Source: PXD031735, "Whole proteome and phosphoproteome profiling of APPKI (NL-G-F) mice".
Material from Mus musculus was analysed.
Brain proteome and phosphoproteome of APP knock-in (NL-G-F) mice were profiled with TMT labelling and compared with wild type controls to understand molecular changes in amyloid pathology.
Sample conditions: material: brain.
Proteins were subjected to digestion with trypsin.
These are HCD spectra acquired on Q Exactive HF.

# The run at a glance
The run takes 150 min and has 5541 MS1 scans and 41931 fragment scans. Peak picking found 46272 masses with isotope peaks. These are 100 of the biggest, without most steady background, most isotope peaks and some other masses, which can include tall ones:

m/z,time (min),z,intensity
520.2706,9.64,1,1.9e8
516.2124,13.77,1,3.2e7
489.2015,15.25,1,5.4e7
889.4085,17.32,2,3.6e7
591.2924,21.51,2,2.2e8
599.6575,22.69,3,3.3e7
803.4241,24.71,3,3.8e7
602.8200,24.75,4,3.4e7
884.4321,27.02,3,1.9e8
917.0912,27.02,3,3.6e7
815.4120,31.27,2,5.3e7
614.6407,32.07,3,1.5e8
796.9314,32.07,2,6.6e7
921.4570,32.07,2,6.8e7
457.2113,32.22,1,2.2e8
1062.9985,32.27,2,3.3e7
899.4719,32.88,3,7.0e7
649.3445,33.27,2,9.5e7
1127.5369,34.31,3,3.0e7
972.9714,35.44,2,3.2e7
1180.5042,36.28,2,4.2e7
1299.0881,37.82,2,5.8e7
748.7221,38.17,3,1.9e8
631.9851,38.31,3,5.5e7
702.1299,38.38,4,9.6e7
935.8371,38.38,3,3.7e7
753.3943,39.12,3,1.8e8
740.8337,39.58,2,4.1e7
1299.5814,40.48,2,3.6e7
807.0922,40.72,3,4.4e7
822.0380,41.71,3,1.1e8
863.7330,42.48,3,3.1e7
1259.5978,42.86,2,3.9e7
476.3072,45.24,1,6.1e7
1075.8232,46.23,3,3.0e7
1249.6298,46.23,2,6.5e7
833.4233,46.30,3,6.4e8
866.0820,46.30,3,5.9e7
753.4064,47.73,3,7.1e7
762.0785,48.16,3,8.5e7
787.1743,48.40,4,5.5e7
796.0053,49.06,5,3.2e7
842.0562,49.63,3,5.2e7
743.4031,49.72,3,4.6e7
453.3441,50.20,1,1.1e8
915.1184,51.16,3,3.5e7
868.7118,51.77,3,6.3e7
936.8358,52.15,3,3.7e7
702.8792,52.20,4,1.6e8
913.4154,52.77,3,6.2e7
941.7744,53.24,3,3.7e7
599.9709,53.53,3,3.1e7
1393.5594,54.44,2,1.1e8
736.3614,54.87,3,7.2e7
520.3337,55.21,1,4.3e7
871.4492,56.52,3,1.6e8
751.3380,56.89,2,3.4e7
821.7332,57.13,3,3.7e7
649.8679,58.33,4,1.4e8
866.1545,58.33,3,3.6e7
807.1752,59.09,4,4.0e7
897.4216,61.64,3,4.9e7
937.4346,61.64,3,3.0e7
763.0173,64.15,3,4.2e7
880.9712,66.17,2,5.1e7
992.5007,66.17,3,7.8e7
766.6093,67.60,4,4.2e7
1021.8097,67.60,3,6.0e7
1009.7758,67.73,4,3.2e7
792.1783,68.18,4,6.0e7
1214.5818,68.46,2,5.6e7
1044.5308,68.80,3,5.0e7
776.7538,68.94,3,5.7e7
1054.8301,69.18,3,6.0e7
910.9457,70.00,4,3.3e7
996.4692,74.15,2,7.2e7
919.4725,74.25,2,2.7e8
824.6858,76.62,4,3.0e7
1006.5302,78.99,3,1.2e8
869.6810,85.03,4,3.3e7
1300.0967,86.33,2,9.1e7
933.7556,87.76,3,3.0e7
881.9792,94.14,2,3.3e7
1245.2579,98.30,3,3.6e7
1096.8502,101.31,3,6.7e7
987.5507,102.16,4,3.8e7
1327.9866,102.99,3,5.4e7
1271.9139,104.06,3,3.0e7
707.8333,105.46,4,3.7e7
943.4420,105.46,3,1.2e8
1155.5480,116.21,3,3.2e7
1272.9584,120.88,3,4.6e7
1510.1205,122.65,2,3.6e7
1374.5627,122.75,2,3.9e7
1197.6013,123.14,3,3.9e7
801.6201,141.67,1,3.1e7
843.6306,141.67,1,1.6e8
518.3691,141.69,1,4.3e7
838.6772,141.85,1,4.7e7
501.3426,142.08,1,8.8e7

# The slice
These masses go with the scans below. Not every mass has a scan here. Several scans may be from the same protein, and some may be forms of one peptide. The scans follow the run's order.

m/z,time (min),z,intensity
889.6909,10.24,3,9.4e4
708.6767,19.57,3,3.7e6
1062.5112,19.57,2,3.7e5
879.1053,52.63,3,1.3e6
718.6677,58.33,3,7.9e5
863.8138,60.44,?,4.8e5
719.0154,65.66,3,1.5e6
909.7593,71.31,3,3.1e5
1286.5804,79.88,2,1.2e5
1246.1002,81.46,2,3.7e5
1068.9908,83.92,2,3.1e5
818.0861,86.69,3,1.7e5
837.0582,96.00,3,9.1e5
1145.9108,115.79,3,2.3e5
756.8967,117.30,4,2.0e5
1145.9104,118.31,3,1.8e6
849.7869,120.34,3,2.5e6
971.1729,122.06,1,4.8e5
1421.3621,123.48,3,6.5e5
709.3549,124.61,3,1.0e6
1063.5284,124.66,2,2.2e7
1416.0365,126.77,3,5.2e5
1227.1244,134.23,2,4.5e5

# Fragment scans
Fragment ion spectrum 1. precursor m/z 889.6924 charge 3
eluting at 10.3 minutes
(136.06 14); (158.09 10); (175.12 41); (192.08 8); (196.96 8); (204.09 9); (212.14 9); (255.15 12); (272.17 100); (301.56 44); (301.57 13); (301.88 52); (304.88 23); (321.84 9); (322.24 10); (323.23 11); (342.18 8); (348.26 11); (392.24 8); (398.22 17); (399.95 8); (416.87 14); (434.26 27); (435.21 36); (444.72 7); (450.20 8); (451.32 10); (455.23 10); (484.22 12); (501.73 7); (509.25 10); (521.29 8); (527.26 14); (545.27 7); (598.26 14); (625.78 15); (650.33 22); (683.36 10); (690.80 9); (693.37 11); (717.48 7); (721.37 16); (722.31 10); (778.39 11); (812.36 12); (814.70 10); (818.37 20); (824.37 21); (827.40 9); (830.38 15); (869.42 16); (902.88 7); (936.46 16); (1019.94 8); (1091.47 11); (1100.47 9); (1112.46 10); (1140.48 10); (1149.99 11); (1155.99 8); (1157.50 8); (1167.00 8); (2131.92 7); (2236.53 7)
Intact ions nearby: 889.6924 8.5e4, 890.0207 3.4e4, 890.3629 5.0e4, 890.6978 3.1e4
Rank 1: (tmtpro)-ESEAGTGSS(ph)EHEDGEREGS(ph)PR, 60%; else (tmtpro)-ESEAGTGS(ph)SEHEDGEREGS(ph)PR, 35%
The doubt is over which residue is modified.
Protein: DmX-like protein 2 (Dmxl2, Q8BPN8)
Marked peaks (top candidate): {"y1-NH3": 158.09, "y1": 175.12, "y2-NH3": 255.15, "y2": 272.17, "y6-H3PO4(2+)": 342.18, "y4-H3PO4": 398.22, "b1": 434.26, "y8-H3PO4(2+)": 435.21, "b2": 521.29, "y5-H3PO4": 527.26, "y11-H3PO4(2+)": 625.78, "b3": 650.33, "y6-H3PO4": 683.36, "a4": 693.37, "b4": 721.37, "b5": 778.39, "y8-H3PO4": 869.42, "b7": 936.46}

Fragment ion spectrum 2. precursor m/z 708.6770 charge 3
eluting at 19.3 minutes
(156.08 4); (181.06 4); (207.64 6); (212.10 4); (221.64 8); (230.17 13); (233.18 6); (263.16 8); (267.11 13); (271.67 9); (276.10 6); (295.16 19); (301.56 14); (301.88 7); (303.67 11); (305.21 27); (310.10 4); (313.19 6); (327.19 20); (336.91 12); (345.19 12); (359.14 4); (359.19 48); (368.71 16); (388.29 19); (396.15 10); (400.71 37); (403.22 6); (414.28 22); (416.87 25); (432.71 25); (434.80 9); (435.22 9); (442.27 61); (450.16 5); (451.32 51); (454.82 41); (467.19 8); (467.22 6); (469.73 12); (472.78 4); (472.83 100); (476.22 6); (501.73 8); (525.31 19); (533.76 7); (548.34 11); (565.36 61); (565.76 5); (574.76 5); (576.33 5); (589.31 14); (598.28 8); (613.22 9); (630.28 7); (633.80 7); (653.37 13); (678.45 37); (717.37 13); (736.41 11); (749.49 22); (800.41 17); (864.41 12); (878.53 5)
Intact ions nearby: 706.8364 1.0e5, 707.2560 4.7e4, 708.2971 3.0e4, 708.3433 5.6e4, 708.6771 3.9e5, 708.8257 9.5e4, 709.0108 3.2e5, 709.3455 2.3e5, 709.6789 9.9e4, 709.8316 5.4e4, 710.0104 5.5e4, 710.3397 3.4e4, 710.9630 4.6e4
Rank 1: (tmtpro)-HM(ox)QM(ox)S(ph)SQEALNK(tmtpro), 50%; else (tmtpro)-HM(ox)QM(ox)SS(ph)QEALNK(tmtpro), 50%
The doubt is over which residue is modified.
Protein: Voltage-dependent R-type calcium channel subunit alpha-1E (Cacna1e, Q61290)
Marked peaks (top candidate): {"b1(2+)": 221.64, "int. M(ox)Q": 276.10, "b2(2+)": 295.16, "cleaved tag": 305.21, "b3(2+)": 359.19, "a1": 414.28, "b4(2+)": 432.71, "b1": 442.27, "y1": 451.32, "b5-H3PO4(2+)": 467.22, "b2-CH4SO": 525.31, "y2-NH3": 548.34, "y2": 565.36, "b7-H3PO4(2+)": 574.76, "b2": 589.31, "b3-CH4SO": 653.37, "y3": 678.45, "b3": 717.37, "y4": 749.49, "b4-CH4SO": 800.41, "b4": 864.41, "y5": 878.53}

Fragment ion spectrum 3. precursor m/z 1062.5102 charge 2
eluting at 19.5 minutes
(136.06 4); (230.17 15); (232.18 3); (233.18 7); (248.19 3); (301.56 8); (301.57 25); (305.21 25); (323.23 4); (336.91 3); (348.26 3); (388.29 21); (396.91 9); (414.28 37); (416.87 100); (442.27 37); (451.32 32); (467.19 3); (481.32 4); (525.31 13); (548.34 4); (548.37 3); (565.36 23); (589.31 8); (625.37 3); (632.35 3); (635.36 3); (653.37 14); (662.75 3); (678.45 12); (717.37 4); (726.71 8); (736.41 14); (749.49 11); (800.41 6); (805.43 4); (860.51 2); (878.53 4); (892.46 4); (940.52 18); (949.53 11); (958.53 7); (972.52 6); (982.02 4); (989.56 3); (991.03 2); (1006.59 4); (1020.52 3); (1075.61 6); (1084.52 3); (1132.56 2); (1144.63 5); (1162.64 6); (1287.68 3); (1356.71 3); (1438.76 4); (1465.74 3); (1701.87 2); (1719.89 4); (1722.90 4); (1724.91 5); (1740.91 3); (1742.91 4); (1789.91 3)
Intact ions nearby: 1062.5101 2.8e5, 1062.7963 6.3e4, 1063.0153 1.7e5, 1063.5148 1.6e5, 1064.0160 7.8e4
Rank 1: (tmtpro)-HM(ox)QM(ox)SS(ph)QEALNK(tmtpro), 90%; else (tmtpro)-HM(ox)QM(ox)S(ph)SQEALNK(tmtpro), 10%
The doubt is over which residue is modified.
Protein: Voltage-dependent R-type calcium channel subunit alpha-1E (Cacna1e, Q61290)
Marked peaks (top candidate): {"cleaved tag": 305.21, "a1": 414.28, "b1": 442.27, "y1": 451.32, "b2-CH4SO": 525.31, "y2-NH3": 548.34, "y2": 565.36, "b2": 589.31, "b3-CH4SO": 653.37, "y3": 678.45, "b3": 717.37, "y4": 749.49, "b4-CH4SO": 800.41, "y5-H2O": 860.51, "y5": 878.53, "y6-NH3": 989.56, "y6": 1006.59, "y7-H3PO4": 1075.61, "y8-H3PO4": 1162.64}

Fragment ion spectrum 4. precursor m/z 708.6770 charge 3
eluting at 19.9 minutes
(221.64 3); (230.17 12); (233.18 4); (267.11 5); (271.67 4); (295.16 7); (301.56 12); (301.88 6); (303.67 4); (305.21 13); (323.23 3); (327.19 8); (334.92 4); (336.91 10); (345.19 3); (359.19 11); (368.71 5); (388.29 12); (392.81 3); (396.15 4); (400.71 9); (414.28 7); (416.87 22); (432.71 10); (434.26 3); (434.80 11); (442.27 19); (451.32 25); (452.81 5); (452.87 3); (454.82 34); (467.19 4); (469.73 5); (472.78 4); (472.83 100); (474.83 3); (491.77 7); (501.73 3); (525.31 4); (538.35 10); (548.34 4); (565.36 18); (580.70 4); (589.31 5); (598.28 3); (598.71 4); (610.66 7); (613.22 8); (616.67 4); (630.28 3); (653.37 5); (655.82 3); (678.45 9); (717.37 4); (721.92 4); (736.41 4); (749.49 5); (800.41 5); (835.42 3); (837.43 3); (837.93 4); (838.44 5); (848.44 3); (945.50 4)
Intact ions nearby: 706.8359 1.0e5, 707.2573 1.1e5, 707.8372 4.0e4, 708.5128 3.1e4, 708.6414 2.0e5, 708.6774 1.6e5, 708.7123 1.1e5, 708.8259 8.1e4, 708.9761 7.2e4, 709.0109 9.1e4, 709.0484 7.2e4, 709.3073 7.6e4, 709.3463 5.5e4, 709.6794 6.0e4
The same neutral mass as scan 3, in a different charge state and at about the same time. Recurring here: scan 3's b1, b2, b3, y1, y2, y3 and y4.
Rank 1: (tmtpro)-HM(ox)QM(ox)SS(ph)QEALNK(tmtpro), 60%; else (tmtpro)-HM(ox)QM(ox)S(ph)SQEALNK(tmtpro), 40%
The doubt is over which residue is modified.
Protein: Voltage-dependent R-type calcium channel subunit alpha-1E (Cacna1e, Q61290)
Marked peaks (top candidate): {"b1(2+)": 221.64, "b2(2+)": 295.16, "cleaved tag": 305.21, "b3(2+)": 359.19, "a1": 414.28, "b4(2+)": 432.71, "b1": 442.27, "y1": 451.32, "b2-CH4SO": 525.31, "y2-NH3": 548.34, "y2": 565.36, "b2": 589.31, "b3-CH4SO": 653.37, "y3": 678.45, "b3": 717.37, "y4": 749.49, "b4-CH4SO": 800.41}

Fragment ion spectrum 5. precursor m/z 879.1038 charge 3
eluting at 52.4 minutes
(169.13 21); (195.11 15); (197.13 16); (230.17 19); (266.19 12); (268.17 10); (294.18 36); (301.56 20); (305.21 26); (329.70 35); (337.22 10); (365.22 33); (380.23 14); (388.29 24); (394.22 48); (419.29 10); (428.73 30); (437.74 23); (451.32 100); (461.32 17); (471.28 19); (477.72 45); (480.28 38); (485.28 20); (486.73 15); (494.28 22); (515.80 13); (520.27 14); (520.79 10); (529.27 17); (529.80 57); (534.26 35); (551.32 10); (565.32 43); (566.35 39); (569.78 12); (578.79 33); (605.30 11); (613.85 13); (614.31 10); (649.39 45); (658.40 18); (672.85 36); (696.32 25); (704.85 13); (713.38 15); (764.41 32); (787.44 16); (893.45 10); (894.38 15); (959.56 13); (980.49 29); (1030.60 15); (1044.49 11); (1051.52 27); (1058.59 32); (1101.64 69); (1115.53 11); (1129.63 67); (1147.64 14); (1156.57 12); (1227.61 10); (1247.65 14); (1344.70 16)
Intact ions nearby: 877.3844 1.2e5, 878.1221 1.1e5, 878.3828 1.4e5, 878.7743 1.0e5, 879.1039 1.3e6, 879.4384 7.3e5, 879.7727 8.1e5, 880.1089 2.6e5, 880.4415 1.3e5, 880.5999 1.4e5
Rank 1: (tmtpro)-RQS(ph)ESIAAPPVASEDM(ox)DK(tmtpro), 99%
Protein: DmX-like protein 2 (Dmxl2, Q8BPN8)
Marked peaks: {"int. PV-CO": 169.13, "int. PP": 195.11, "int. PV": 197.13, "int. PVA": 268.17, "int. PPV": 294.18, "cleaved tag": 305.21, "b3-H3PO4(2+)": 329.70, "int. APPV": 365.22, "b4-H3PO4(2+)": 394.22, "b5-H3PO4(2+)": 437.74, "y1": 451.32, "b1": 461.32, "b5-H2O(2+)": 477.72, "b5(2+)": 486.73, "b6-H3PO4(2+)": 494.28, "b7-H3PO4(2+)": 529.80, "b6-H2O(2+)": 534.26, "b8-H3PO4(2+)": 565.32, "y2": 566.35, "b7-H2O(2+)": 569.78, "b7(2+)": 578.79, "b8-H2O(2+)": 605.30, "b9-H3PO4(2+)": 613.85, "b8(2+)": 614.31, "y3-CH4SO": 649.39, "b3-H3PO4": 658.40, "y10-CH4SO(2+)": 672.85, "y10(2+)": 704.85, "y3": 713.38, "y4-CH4SO": 764.41, "b4-H3PO4": 787.44, "y5-CH4SO": 893.45, "y6-CH4SO": 980.49, "y6": 1044.49, "y7-CH4SO": 1051.52, "b7-H3PO4": 1058.59, "y7": 1115.53, "b8-H3PO4": 1129.63, "b7": 1156.57, "b8": 1227.61, "y9-CH4SO": 1247.65, "y10-CH4SO": 1344.70}

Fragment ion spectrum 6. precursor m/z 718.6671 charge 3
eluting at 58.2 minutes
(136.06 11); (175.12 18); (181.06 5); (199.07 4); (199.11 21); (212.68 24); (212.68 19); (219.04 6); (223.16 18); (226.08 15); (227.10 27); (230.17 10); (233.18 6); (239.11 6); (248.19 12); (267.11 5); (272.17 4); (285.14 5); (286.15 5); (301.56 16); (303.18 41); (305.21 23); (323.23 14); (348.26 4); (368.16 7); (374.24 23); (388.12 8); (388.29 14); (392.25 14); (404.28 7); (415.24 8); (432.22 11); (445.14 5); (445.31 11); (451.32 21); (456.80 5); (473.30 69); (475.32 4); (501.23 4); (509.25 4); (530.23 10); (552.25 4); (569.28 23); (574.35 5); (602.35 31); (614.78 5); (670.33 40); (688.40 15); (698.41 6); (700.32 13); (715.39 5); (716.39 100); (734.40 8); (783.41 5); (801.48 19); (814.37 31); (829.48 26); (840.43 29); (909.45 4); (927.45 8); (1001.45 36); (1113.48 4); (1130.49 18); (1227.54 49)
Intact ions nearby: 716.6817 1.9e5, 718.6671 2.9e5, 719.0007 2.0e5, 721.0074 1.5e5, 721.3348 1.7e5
Rank 1: [+304.2071]-S[+79.9663]VENLPEC[+58.0055]GITHEQR, 90%
Protein: Phosphatidylinositol 4-kinase beta (Pi4kb, Q8BKC8)
Marked peaks: {"y1": 175.12, "int. PE-CO": 199.11, "int. C[+58.0055]G": 219.04, "int. PE": 227.10, "int. TH": 239.11, "int. HE": 267.11, "y4(2+)": 285.14, "y2-NH3": 286.15, "y2": 303.18, "cleaved tag": 305.21, "int. THE": 368.16, "int. PEC[+58.0055]": 388.12, "y3": 432.22, "int. PEC[+58.0055]G": 445.14, "b2-H3PO4": 473.30, "y8(2+)": 501.23, "y4-NH3": 552.25, "y4": 569.28, "b3-H3PO4": 602.35, "y5": 670.33, "b3": 700.32, "b4-H3PO4": 716.39, "y6": 783.41, "b4": 814.37, "b5-H3PO4": 829.48, "y7": 840.43, "b5": 927.45, "y8": 1001.45, "y9": 1130.49, "y10": 1227.54}

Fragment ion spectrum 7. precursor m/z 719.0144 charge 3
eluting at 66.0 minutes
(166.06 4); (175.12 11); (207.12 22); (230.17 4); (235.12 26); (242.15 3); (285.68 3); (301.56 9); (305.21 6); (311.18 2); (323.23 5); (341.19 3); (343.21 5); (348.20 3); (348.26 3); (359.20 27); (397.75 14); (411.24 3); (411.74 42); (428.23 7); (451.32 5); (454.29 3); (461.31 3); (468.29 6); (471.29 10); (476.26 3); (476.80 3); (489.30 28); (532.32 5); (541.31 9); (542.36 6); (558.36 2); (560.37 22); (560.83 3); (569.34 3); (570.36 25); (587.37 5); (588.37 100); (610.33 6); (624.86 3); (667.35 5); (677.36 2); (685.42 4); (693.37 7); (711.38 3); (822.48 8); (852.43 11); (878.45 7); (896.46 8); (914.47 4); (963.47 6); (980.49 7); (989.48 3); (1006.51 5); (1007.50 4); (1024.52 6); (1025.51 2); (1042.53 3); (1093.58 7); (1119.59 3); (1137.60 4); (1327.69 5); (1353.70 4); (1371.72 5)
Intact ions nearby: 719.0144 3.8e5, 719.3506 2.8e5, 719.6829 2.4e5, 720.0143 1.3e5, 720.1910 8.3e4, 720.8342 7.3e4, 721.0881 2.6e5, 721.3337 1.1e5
Rank 1: no reliable match

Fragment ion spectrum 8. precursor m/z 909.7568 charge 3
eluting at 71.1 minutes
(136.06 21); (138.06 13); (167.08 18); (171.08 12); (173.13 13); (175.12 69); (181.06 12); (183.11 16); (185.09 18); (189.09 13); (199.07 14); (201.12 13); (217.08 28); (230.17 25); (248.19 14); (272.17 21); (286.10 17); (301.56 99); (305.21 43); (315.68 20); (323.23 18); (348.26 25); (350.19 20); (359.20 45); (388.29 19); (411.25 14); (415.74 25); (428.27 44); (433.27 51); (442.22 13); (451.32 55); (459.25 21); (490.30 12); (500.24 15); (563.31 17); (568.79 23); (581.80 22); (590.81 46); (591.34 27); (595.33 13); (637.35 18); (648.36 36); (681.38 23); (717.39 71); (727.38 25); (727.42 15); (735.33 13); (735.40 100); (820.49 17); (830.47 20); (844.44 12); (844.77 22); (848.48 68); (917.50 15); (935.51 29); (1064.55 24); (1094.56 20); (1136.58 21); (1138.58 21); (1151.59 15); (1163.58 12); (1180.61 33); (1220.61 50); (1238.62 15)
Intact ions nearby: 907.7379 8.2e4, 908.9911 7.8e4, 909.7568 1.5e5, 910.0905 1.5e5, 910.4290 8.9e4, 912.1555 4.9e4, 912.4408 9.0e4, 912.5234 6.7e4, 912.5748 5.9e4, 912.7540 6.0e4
Rank 1: (tmtpro)-QGTGSLSESSIPSIS(ph)DTST(ph)PRR, 20%; else (tmtpro)-QGTGSLSESSIPSISDTS(ph)T(ph)PRR, 20%; else (tmtpro)-QGTGSLSESSIPSISDT(ph)ST(ph)PRR, 20%; else (tmtpro)-QGTGSLSESSIPS(ph)ISDTST(ph)PRR, 10%; else anything else, 30%
The doubt is over which residue is modified.
Protein: Voltage-dependent R-type calcium channel subunit alpha-1E (Cacna1e, Q61290), if the peptide is right
Marked peaks (top candidate): {"y1": 175.12, "cleaved tag": 305.21, "int. TGSL": 359.20, "y3-NH3": 411.25, "y3": 428.27, "b1": 433.27, "b2": 490.30, "b3": 591.34, "b4": 648.36, "b5-H2O": 717.39, "b5": 735.40, "a6": 820.49, "b6-H2O": 830.47, "b6": 848.48, "b7-H2O": 917.50, "b7": 935.51, "b8": 1064.55, "b9": 1151.59, "b10-H2O": 1220.61, "b10": 1238.62}

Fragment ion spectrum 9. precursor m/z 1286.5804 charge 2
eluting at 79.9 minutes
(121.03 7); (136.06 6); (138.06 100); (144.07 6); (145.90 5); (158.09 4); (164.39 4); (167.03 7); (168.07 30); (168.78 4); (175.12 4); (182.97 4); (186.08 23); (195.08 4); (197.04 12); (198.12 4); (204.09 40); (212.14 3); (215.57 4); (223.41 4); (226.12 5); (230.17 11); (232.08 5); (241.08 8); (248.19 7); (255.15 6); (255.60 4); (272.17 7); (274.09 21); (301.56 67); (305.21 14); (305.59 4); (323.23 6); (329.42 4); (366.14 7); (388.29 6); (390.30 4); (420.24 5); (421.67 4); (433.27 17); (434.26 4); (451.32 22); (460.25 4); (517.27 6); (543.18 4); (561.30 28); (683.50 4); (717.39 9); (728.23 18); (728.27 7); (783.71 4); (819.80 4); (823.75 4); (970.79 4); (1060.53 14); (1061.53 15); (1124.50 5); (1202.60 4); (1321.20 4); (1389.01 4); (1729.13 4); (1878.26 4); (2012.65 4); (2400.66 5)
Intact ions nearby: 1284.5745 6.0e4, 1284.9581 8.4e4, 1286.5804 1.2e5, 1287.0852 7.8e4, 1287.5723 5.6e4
Rank 1: (tmtpro)-QGTGS(ph)LSES(ph)SIPSISDTSTPR via the M+1 peak, 20%; else (tmtpro)-QGTGS(ph)LSESS(ph)IPSISDTSTPR via the M+1 peak, 20%; else (tmtpro)-QGTGS(ph)LS(ph)ESSIPSISDTSTPR via the M+1 peak, 10%; else (tmtpro)-QGT(ph)GSLSES(ph)SIPSISDTSTPR via the M+1 peak, 5%; else anything else, 45%
The doubt is over which residue is modified.
Protein: Voltage-dependent R-type calcium channel subunit alpha-1E (Cacna1e, Q61290), if the peptide is right
Marked peaks (top candidate): {"y1-NH3": 158.09, "y1": 175.12, "y2-NH3": 255.15, "y2": 272.17, "cleaved tag": 305.21, "b1": 433.27, "y4": 460.25, "y5": 561.30, "b5-H3PO4": 717.39, "y10": 1060.53, "y10 iso1": 1061.53}

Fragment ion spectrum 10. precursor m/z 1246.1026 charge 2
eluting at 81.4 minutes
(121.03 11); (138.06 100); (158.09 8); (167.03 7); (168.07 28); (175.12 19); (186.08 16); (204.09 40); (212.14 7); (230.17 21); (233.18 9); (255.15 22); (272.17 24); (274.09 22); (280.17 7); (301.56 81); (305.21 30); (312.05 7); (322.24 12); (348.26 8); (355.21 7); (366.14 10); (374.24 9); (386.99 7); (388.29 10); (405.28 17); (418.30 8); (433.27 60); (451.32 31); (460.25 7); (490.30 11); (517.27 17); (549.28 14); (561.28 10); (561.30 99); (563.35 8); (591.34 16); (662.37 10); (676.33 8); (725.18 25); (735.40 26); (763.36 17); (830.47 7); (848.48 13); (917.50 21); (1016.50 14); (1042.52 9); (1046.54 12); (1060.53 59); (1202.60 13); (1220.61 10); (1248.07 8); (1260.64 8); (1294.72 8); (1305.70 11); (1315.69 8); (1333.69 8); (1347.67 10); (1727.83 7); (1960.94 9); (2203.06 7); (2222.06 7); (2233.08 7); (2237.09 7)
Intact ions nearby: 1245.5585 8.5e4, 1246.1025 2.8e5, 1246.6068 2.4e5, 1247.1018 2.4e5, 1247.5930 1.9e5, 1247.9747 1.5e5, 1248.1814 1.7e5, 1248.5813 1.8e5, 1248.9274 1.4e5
Rank 1: (tmtpro)-QGTGSLS(ph)ESSIPSISDTSTPR, 95%
Protein: Voltage-dependent R-type calcium channel subunit alpha-1E (Cacna1e, Q61290)
Marked peaks: {"y1-NH3": 158.09, "y1": 175.12, "y2-NH3": 255.15, "y2": 272.17, "cleaved tag": 305.21, "y3-H2O": 355.21, "a1": 405.28, "b1": 433.27, "y4": 460.25, "b2": 490.30, "y5": 561.30, "a3": 563.35, "b3": 591.34, "y6": 676.33, "b5": 735.40, "y7": 763.36, "b6-H2O": 830.47, "b6": 848.48, "b7-H3PO4": 917.50, "y10-H2O": 1042.52, "b8-H3PO4": 1046.54, "y10": 1060.53, "b10-H3PO4": 1220.61, "y12": 1260.64, "b11-H3PO4": 1333.69, "y13": 1347.67, "y20-H3PO4": 1960.94}

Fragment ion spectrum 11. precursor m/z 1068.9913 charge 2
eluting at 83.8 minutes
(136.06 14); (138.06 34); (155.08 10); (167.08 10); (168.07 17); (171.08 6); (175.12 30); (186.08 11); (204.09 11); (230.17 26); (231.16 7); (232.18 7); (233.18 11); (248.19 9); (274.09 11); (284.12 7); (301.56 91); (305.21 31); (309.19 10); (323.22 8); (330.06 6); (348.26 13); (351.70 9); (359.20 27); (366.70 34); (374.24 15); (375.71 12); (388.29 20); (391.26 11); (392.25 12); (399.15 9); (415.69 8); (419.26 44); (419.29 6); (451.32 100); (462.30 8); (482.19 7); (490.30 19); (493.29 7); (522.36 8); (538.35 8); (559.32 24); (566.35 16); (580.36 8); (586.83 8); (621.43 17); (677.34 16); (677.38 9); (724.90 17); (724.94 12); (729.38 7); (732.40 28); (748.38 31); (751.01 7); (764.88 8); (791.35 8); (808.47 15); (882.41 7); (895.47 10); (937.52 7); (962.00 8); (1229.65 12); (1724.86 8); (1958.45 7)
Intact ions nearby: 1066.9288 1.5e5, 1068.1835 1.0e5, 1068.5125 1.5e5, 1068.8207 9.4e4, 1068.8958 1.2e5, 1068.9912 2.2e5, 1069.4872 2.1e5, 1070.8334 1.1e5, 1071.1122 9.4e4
Rank 1: (tmtpro)-NAS(ph)TS(ph)FQELEDK(tmtpro), 50%; else (tmtpro)-NAS(ph)T(ph)SFQELEDK(tmtpro), 35%; else (tmtpro)-NAST(ph)S(ph)FQELEDK(tmtpro), 5%
The doubt is over which residue is modified.
Protein: DnaJ homolog subfamily C member 2 (Dnajc2, P54103)
Marked peaks (top candidate): {"cleaved tag": 305.21, "a1": 391.26, "b1": 419.26, "y1": 451.32, "a2": 462.30, "b2": 490.30, "b3-H3PO4": 559.32, "y2": 566.35, "y3-H2O": 677.38, "y4": 808.47, "y5": 937.52}

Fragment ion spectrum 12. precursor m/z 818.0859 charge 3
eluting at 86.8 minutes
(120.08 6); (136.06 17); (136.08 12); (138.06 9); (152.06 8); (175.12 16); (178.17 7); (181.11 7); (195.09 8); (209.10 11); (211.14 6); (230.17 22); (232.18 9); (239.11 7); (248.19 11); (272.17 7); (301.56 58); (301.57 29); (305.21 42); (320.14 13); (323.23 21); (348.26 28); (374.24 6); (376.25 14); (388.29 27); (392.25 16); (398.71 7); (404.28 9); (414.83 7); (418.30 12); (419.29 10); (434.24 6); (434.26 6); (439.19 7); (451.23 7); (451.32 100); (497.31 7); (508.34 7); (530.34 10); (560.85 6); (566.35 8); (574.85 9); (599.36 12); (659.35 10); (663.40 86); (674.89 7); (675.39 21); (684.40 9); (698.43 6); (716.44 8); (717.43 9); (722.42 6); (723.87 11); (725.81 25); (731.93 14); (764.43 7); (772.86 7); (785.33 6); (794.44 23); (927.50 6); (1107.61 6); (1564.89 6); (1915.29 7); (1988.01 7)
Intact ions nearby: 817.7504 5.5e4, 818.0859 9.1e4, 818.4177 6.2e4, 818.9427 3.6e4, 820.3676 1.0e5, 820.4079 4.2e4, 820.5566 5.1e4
Rank 1: (tmtpro)-RS(ph)SVLVT(ph)HAELMPDK(tmtpro) via the M+1 peak, 70%; else (tmtpro)-RSS(ph)VLVT(ph)HAELMPDK(tmtpro) via the M+1 peak, 20%; else (tmtpro)-RS(ph)S(ph)VLVTHAELMPDK(tmtpro) via the M+1 peak, 5%
The doubt is over which residue is modified.
Protein: DmX-like protein 2 (Dmxl2, Q8BPN8)
Marked peaks (top candidate): {"cleaved tag": 305.21, "b4-H2O(2+)": 398.71, "int. HAEL": 451.23, "y1": 451.32, "b2-H3PO4": 530.34, "y2": 566.35, "b9-H3PO4(2+)": 659.35, "y3": 663.40, "b4-H3PO4": 716.44, "b10-H3PO4(2+)": 723.87, "b10(2+)": 772.86, "y4": 794.44, "b5": 927.50, "y7": 1107.61}

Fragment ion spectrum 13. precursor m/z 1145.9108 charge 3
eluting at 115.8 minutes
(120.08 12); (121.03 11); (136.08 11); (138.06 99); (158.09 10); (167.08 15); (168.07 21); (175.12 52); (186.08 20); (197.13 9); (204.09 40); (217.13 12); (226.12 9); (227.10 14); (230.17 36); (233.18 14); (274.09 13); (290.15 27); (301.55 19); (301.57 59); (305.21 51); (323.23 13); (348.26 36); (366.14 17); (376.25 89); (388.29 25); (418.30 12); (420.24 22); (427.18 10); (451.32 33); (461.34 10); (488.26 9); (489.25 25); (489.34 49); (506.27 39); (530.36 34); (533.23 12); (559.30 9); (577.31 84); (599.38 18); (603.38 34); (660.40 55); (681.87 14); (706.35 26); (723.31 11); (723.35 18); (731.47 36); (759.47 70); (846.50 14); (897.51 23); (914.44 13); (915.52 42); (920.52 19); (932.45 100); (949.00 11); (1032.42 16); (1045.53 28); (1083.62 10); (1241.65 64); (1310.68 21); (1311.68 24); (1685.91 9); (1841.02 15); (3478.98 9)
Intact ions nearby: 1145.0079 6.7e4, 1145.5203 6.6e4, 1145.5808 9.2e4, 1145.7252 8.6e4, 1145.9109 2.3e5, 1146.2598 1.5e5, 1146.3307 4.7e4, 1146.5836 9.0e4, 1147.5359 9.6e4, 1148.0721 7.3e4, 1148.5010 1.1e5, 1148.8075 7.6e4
Rank 1: (tmtpro)-ALNGVSS(ph)PVSSNPK(tmtpro)S(ph)PVLPEEAPFSR via the M+1 peak, 95%
Protein: Protein phosphatase 1 regulatory subunit 12C (Ppp1r12c, Q3UMT1)
Marked peaks: {"Imm-F": 120.08, "y1-NH3": 158.09, "y1": 175.12, "int. PV": 197.13, "int. PE": 227.10, "cleaved tag": 305.21, "a1": 348.26, "b1": 376.25, "int. PEEA": 427.18, "a2": 461.34, "y4-H2O": 488.26, "y4-NH3": 489.25, "b2": 489.34, "y4": 506.27, "int. PK(tmtpro)": 530.36, "y5-H2O": 559.30, "y5": 577.31, "b3": 603.38, "b4": 660.40, "y6": 706.35, "a5": 731.47, "b5": 759.47, "b6": 846.50, "y8-H2O": 914.44, "b7-H3PO4": 915.52, "y14-H3PO4(2+)": 920.52, "y8": 932.45, "y9": 1045.53, "y11": 1241.65, "y12-H3PO4": 1310.68, "y12-H3PO4 iso1": 1311.68}

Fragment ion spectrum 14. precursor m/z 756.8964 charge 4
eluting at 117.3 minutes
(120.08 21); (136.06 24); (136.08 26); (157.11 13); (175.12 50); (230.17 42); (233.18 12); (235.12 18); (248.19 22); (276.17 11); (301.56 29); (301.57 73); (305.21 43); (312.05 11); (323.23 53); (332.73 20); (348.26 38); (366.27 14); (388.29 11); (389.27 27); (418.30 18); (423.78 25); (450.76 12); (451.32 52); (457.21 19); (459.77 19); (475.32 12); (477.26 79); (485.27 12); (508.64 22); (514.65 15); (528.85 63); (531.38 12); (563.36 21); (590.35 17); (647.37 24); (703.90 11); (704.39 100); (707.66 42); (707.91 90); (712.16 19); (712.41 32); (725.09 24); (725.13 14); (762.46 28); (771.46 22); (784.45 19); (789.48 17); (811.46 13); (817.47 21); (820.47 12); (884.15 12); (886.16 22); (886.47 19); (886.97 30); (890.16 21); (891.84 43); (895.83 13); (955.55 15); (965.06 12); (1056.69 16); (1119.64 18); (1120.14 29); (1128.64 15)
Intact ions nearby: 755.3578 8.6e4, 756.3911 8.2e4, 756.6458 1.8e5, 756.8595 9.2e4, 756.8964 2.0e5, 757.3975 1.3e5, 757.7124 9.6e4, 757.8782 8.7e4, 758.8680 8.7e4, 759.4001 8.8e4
Rank 1: (tmtpro)-GDIGGLTSALDNQRS(ph)PLS(ph)LGK(tmtpro)R via the M+1 peak, 65%; else (tmtpro)-GDIGGLTS(ph)ALDNQRSPLS(ph)LGK(tmtpro)R via the M+1 peak, 20%; else (tmtpro)-GDIGGLT(ph)SALDNQRSPLS(ph)LGK(tmtpro)R via the M+1 peak, 10%
The doubt is over which residue is modified.
Protein: Voltage-dependent R-type calcium channel subunit alpha-1E (Cacna1e, Q61290)
Marked peaks (top candidate): {"y1-H2O": 157.11, "y1": 175.12, "cleaved tag": 305.21, "y3(2+)": 332.73, "y4(2+)": 389.27, "y5-H3PO4(2+)": 423.78, "b2": 477.26, "y7-H3PO4(2+)": 528.85, "b3": 590.35, "b4": 647.37, "b5": 704.39, "a6": 789.48, "b6": 817.47, "b15-H3PO4(2+)": 886.47, "b15-H3PO4(2+) iso1": 886.97, "y7-H3PO4": 1056.69}

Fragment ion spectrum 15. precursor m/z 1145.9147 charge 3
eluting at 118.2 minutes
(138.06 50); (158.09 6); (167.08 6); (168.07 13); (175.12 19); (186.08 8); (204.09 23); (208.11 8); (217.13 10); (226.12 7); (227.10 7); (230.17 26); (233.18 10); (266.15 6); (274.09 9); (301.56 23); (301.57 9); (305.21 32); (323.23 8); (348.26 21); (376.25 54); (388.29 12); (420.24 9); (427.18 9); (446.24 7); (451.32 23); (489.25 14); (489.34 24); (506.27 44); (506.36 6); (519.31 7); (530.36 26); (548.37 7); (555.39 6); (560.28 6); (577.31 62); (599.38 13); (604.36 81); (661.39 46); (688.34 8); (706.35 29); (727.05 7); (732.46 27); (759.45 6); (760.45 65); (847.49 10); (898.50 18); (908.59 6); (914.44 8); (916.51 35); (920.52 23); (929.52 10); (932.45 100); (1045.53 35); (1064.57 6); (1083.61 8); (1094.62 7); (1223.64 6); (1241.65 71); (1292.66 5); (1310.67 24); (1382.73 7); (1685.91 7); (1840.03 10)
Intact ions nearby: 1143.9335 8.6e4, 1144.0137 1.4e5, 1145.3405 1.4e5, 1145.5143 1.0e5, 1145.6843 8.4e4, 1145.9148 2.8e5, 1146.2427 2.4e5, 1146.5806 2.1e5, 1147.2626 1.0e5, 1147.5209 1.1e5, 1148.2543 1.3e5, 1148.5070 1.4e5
Rank 1: (tmtpro)-ALN(deam)GVS(ph)S(ph)PVSSNPK(tmtpro)SPVLPEEAPFSR, 90%
Protein: Protein phosphatase 1 regulatory subunit 12C (Ppp1r12c, Q3UMT1)
Marked peaks: {"y1-NH3": 158.09, "y1": 175.12, "int. PE": 227.10, "cleaved tag": 305.21, "a1": 348.26, "b1": 376.25, "int. PEEA": 427.18, "y4-NH3": 489.25, "b2": 489.34, "y4": 506.27, "int. PK(tmtpro)": 530.36, "y5-NH3": 560.28, "y5": 577.31, "b3": 604.36, "b4": 661.39, "y6-H2O": 688.34, "y6": 706.35, "a5": 732.46, "b5": 760.45, "y8-H2O": 914.44, "y14-H2O(2+)": 920.52, "y14(2+)": 929.52, "y8": 932.45, "y9": 1045.53, "y17-H2O(2+)": 1064.57, "y11-H2O": 1223.64, "y11": 1241.65, "b19-NH3(2+)": 1292.66, "y12-H2O": 1310.67, "y14-H2O": 1840.03}

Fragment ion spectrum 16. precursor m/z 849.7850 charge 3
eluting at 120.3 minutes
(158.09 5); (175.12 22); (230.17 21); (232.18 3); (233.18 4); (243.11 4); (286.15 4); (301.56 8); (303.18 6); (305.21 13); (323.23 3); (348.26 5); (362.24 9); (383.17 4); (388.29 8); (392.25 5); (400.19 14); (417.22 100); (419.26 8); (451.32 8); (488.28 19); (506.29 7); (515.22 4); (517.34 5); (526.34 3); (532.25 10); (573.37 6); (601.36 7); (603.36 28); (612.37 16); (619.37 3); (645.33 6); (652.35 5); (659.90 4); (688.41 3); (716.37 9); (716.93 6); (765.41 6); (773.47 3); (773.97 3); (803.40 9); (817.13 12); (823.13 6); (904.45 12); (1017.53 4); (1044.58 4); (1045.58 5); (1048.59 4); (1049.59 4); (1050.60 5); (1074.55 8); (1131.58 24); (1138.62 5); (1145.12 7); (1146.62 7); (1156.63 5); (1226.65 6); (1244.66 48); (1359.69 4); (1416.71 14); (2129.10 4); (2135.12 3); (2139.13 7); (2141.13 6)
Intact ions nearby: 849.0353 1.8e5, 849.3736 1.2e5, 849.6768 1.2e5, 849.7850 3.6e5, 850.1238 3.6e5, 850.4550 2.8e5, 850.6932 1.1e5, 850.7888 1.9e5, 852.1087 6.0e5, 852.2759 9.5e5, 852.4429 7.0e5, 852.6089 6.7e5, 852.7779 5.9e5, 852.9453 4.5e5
Rank 1: (tmtpro)-GGS(ph)LK(tmtpro)GDIGGLTSALDNQR, 99%
Protein: Voltage-dependent R-type calcium channel subunit alpha-1E (Cacna1e, Q61290)
Marked peaks: {"y1-NH3": 158.09, "y1": 175.12, "int. NQ": 243.11, "y2-NH3": 286.15, "y2": 303.18, "cleaved tag": 305.21, "b1": 362.24, "y3-NH3": 400.19, "y3": 417.22, "b2": 419.26, "b3-H3PO4": 488.28, "y4-NH3": 515.22, "b5-H3PO4(2+)": 517.34, "y4": 532.25, "b4-H3PO4": 601.36, "b7-H3PO4(2+)": 603.36, "y5": 645.33, "b7(2+)": 652.35, "b8-H3PO4(2+)": 659.90, "b9-H3PO4(2+)": 688.41, "y6": 716.37, "b10-H3PO4(2+)": 716.93, "b11-H3PO4(2+)": 773.47, "b11-H3PO4(2+) iso1": 773.97, "y7": 803.40, "precursor-H3PO4(3+)": 817.13, "y8": 904.45, "y9": 1017.53, "y18-H3PO4(2+)": 1044.58, "y10": 1074.55, "y11": 1131.58, "y12-H2O": 1226.65, "y12": 1244.66, "y13": 1359.69, "y14": 1416.71, "y17": 2129.10}

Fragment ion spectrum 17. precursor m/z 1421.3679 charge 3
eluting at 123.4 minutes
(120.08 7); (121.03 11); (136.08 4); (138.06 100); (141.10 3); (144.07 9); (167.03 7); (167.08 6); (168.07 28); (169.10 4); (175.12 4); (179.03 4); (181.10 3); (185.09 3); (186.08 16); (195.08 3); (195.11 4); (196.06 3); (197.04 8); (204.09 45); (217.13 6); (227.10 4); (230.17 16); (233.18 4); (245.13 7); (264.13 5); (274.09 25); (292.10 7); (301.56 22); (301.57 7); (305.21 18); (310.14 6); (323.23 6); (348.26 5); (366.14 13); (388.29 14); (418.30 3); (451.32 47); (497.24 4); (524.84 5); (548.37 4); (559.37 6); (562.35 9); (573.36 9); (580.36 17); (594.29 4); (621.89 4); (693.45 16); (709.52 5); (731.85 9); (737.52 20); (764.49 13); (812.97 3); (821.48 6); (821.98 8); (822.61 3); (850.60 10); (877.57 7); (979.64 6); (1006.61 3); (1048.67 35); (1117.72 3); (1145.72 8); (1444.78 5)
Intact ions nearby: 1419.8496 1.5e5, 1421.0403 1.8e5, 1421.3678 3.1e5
Rank 1: (tmtpro)-K(tmtpro)LES(ph)PPPSTNPFLEDETT(ph)PEM(ox)EELALEK(tmtpro) via the M+2 peak, 60%; else (tmtpro)-K(tmtpro)LES(ph)PPPSTNPFLEDET(ph)TPEM(ox)EELALEK(tmtpro) via the M+2 peak, 25%; else anything else, 15%
The doubt is over which residue is modified.
Protein: Vacuolar protein sorting-associated protein 53 homolog (Vps53, Q8CCB4)
Marked peaks (top candidate): {"Imm-F": 120.08, "cleaved tag": 305.21, "y1": 451.32, "int. PPSTN": 497.24, "b4-H3PO4(2+)": 524.84, "y2-H2O": 562.35, "b5-H3PO4(2+)": 573.36, "y2": 580.36, "int. PPPSTN": 594.29, "b6-H3PO4(2+)": 621.89, "y3": 693.45, "a1": 709.52, "b1": 737.52, "y4": 764.49, "b10-H3PO4(2+)": 821.48, "b10-H3PO4(2+) iso1": 821.98, "a2": 822.61, "b2": 850.60, "y5": 877.57, "b3": 979.64, "y6": 1006.61, "b4-H3PO4": 1048.67, "b5-H3PO4": 1145.72, "y10-CH4SO": 1444.78}

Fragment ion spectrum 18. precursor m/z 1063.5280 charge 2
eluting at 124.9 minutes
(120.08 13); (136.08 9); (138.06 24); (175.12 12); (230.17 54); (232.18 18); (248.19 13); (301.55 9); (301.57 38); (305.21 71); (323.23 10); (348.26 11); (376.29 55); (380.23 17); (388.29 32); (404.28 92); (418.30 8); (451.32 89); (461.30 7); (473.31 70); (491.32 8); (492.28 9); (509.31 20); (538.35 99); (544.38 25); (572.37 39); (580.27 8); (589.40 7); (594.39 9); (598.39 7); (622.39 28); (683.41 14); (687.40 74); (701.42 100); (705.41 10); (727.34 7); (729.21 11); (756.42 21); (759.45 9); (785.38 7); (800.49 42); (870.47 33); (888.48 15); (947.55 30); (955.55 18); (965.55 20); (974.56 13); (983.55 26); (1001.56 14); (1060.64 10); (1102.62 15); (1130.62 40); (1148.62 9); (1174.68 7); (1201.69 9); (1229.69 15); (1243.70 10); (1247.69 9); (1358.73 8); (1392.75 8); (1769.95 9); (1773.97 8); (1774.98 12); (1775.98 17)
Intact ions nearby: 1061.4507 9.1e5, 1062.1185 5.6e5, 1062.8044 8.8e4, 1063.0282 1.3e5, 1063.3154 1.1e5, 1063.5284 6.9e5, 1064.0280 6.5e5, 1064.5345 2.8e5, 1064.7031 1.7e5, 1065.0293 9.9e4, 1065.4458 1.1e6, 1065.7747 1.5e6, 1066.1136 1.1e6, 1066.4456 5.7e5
Rank 1: (tmtpro)-VS(ph)VDS(ph)NLFVYSK(tmtpro), 99%
Protein: DmX-like protein 2 (Dmxl2, Q8BPN8)
Marked peaks: {"Imm-F": 120.08, "Imm-Y": 136.08, "cleaved tag": 305.21, "a1": 376.29, "b1": 404.28, "y1": 451.32, "b2-H3PO4": 473.31, "y2": 538.35, "b3-H3PO4": 572.37, "y3-H2O": 683.41, "b4-H3PO4": 687.40, "y3": 701.42, "b4": 785.38, "y4": 800.49, "y5": 947.55, "y6": 1060.64, "y7": 1174.68, "y8-H3PO4": 1243.70, "y9-H3PO4": 1358.73}

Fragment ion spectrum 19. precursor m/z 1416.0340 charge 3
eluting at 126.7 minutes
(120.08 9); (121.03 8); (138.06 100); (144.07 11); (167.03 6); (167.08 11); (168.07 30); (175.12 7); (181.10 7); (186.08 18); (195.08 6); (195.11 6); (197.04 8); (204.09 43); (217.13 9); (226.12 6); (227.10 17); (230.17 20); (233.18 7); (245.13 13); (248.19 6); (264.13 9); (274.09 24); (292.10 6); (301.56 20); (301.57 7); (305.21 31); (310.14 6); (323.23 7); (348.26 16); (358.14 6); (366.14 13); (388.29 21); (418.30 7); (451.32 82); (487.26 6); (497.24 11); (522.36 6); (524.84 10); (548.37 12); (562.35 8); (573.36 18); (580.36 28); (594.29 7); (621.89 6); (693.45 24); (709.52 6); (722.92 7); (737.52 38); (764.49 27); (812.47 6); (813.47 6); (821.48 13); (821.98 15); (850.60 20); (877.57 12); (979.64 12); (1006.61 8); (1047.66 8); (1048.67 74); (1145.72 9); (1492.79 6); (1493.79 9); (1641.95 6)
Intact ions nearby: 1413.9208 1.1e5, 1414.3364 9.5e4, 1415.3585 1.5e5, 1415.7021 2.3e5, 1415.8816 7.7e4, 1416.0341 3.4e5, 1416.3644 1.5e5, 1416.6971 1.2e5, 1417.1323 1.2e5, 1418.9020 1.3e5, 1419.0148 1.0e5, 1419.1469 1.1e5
Rank 1: (tmtpro)-K(tmtpro)LES(ph)PPPSTNPFLEDETT(ph)PEMEELALEK(tmtpro) via the M+2 peak, 70%; else (tmtpro)-K(tmtpro)LES(ph)PPPSTNPFLEDET(ph)TPEMEELALEK(tmtpro) via the M+2 peak, 25%
The doubt is over which residue is modified.
Protein: Vacuolar protein sorting-associated protein 53 homolog (Vps53, Q8CCB4)
Marked peaks (top candidate): {"Imm-F": 120.08, "int. PP": 195.11, "int. PF-CO": 217.13, "int. PE": 227.10, "int. PF": 245.13, "cleaved tag": 305.21, "int. PEM": 358.14, "y1": 451.32, "int. PFLE": 487.26, "int. PPSTN": 497.24, "b4-H3PO4(2+)": 524.84, "y2-H2O": 562.35, "b5-H3PO4(2+)": 573.36, "y2": 580.36, "int. PPPSTN": 594.29, "b6-H3PO4(2+)": 621.89, "y3": 693.45, "a1": 709.52, "b1": 737.52, "y4": 764.49, "b10-H3PO4(2+)": 821.48, "b10-H3PO4(2+) iso1": 821.98, "b2": 850.60, "y5": 877.57, "b3": 979.64, "y6": 1006.61, "b4-H3PO4": 1048.67, "b5-H3PO4": 1145.72, "y10": 1492.79, "y10 iso1": 1493.79, "b10-H3PO4": 1641.95}

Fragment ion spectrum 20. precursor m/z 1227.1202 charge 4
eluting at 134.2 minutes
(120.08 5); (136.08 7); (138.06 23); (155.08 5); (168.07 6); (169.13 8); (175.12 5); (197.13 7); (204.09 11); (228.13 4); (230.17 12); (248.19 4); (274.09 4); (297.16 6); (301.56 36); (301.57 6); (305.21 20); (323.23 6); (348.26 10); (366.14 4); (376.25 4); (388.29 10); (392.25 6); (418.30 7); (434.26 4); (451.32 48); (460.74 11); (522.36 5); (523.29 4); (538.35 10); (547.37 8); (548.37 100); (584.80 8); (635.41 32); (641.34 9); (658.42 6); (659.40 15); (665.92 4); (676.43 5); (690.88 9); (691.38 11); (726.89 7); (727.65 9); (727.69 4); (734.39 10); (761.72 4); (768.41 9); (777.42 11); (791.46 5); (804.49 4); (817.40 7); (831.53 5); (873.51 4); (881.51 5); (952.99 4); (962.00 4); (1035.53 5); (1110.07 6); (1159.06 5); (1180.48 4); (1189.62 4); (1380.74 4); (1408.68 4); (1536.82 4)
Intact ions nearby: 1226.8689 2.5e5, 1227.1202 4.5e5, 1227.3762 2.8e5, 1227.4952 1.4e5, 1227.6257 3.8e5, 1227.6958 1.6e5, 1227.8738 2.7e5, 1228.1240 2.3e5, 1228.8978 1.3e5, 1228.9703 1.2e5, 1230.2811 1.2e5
Rank 1: (tmtpro)-LRTES(ph)IEEHATPNSAPAQWPGVSSLINLLSSAQDEDQPK(tmtpro) via the M+1 peak, 80%; else (tmtpro)-LRTESIEEHAT(ph)PNSAPAQWPGVSSLINLLSSAQDEDQPK(tmtpro) via the M+1 peak, 10%; else anything else, 10%
The doubt is over which residue is modified.
Protein: DmX-like protein 2 (Dmxl2, Q8BPN8)
Marked peaks (top candidate): {"int. PG": 155.08, "int. IN": 228.13, "int. PAQ": 297.16, "cleaved tag": 305.21, "b1": 418.30, "y1": 451.32, "y2": 548.37, "b3-NH3": 658.42, "y3-NH3": 659.40, "y3": 676.43, "b9-H3PO4(2+)": 691.38, "b10-H3PO4(2+)": 726.89, "b11-H3PO4(2+)": 777.42, "y4": 791.46, "b4": 804.49, "b11-H2O(2+)": 817.40, "b5-H3PO4": 873.51, "b15-H3PO4(2+)": 962.00, "y6": 1035.53, "b18-H3PO4(2+)": 1110.07, "b18(2+)": 1159.06, "y10": 1408.68}

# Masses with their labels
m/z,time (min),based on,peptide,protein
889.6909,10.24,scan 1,(tmtpro)-ESEAGTGSS(ph)EHEDGEREGS(ph)PR (site uncertain),Dmxl2
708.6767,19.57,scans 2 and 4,(tmtpro)-HM(ox)QM(ox)SS(ph)QEALNK(tmtpro) (site uncertain),Cacna1e
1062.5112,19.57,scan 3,(tmtpro)-HM(ox)QM(ox)SS(ph)QEALNK(tmtpro) (site uncertain),Cacna1e
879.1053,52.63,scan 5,(tmtpro)-RQS(ph)ESIAAPPVASEDM(ox)DK(tmtpro),Dmxl2
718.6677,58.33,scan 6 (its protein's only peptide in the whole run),[+304.2071]-S[+79.9663]VENLPEC[+58.0055]GITHEQR,Pi4kb (rests on one peptide)
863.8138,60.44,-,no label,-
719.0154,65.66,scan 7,no label,-
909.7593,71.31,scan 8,(tmtpro)-QGTGSLSESSIPSIS(ph)DTST(ph)PRR (only a guess),"Cacna1e, if the peptide is right"
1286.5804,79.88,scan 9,(tmtpro)-QGTGS(ph)LSES(ph)SIPSISDTSTPR via the M+1 peak (only a guess),"Cacna1e, if the peptide is right"
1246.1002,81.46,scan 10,(tmtpro)-QGTGSLS(ph)ESSIPSISDTSTPR,Cacna1e
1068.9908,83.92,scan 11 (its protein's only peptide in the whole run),(tmtpro)-NAS(ph)TS(ph)FQELEDK(tmtpro) (site uncertain),Dnajc2 (rests on one peptide)
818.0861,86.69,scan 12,(tmtpro)-RS(ph)SVLVT(ph)HAELMPDK(tmtpro) via the M+1 peak (site uncertain),Dmxl2
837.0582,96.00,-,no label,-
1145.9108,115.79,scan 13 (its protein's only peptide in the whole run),(tmtpro)-ALNGVSS(ph)PVSSNPK(tmtpro)S(ph)PVLPEEAPFSR via the M+1 peak,Ppp1r12c (rests on one peptide)
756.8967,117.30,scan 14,(tmtpro)-GDIGGLTSALDNQRS(ph)PLS(ph)LGK(tmtpro)R via the M+1 peak (site uncertain),Cacna1e
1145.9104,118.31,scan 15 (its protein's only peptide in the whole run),(tmtpro)-ALN(deam)GVS(ph)S(ph)PVSSNPK(tmtpro)SPVLPEEAPFSR,Ppp1r12c (rests on one peptide)
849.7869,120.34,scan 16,(tmtpro)-GGS(ph)LK(tmtpro)GDIGGLTSALDNQR,Cacna1e
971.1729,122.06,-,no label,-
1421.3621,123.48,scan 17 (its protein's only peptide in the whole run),(tmtpro)-K(tmtpro)LES(ph)PPPSTNPFLEDETT(ph)PEM(ox)EELALEK(tmtpro) via the M+2 peak (site uncertain),Vps53 (rests on one peptide)
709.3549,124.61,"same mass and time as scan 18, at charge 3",(tmtpro)-VS(ph)VDS(ph)NLFVYSK(tmtpro),Dmxl2
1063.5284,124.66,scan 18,(tmtpro)-VS(ph)VDS(ph)NLFVYSK(tmtpro),Dmxl2
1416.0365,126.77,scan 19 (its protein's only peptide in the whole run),(tmtpro)-K(tmtpro)LES(ph)PPPSTNPFLEDETT(ph)PEMEELALEK(tmtpro) via the M+2 peak (site uncertain),Vps53 (rests on one peptide)
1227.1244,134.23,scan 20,(tmtpro)-LRTES(ph)IEEHATPNSAPAQWPGVSSLINLLSSAQDEDQPK(tmtpro) via the M+1 peak (site uncertain),Dmxl2

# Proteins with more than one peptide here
- Scans 1, 5, 12, 18 and 20: 5 peptides of DmX-like protein 2 (Dmxl2, Q8BPN8). These scans cover residues 324-338, 455-475, 1140-1151, 2296-2334 and 2392-2409 of its 3032 residues.
- Scans 2, 3, 4, 10, 14 and 16: 4 peptides of Voltage-dependent R-type calcium channel subunit alpha-1E (Cacna1e, Q61290). These scans cover residues 789-800, 854-880 and 2093-2113 of its 2272 residues. Scans 8 and 9 may belong here too.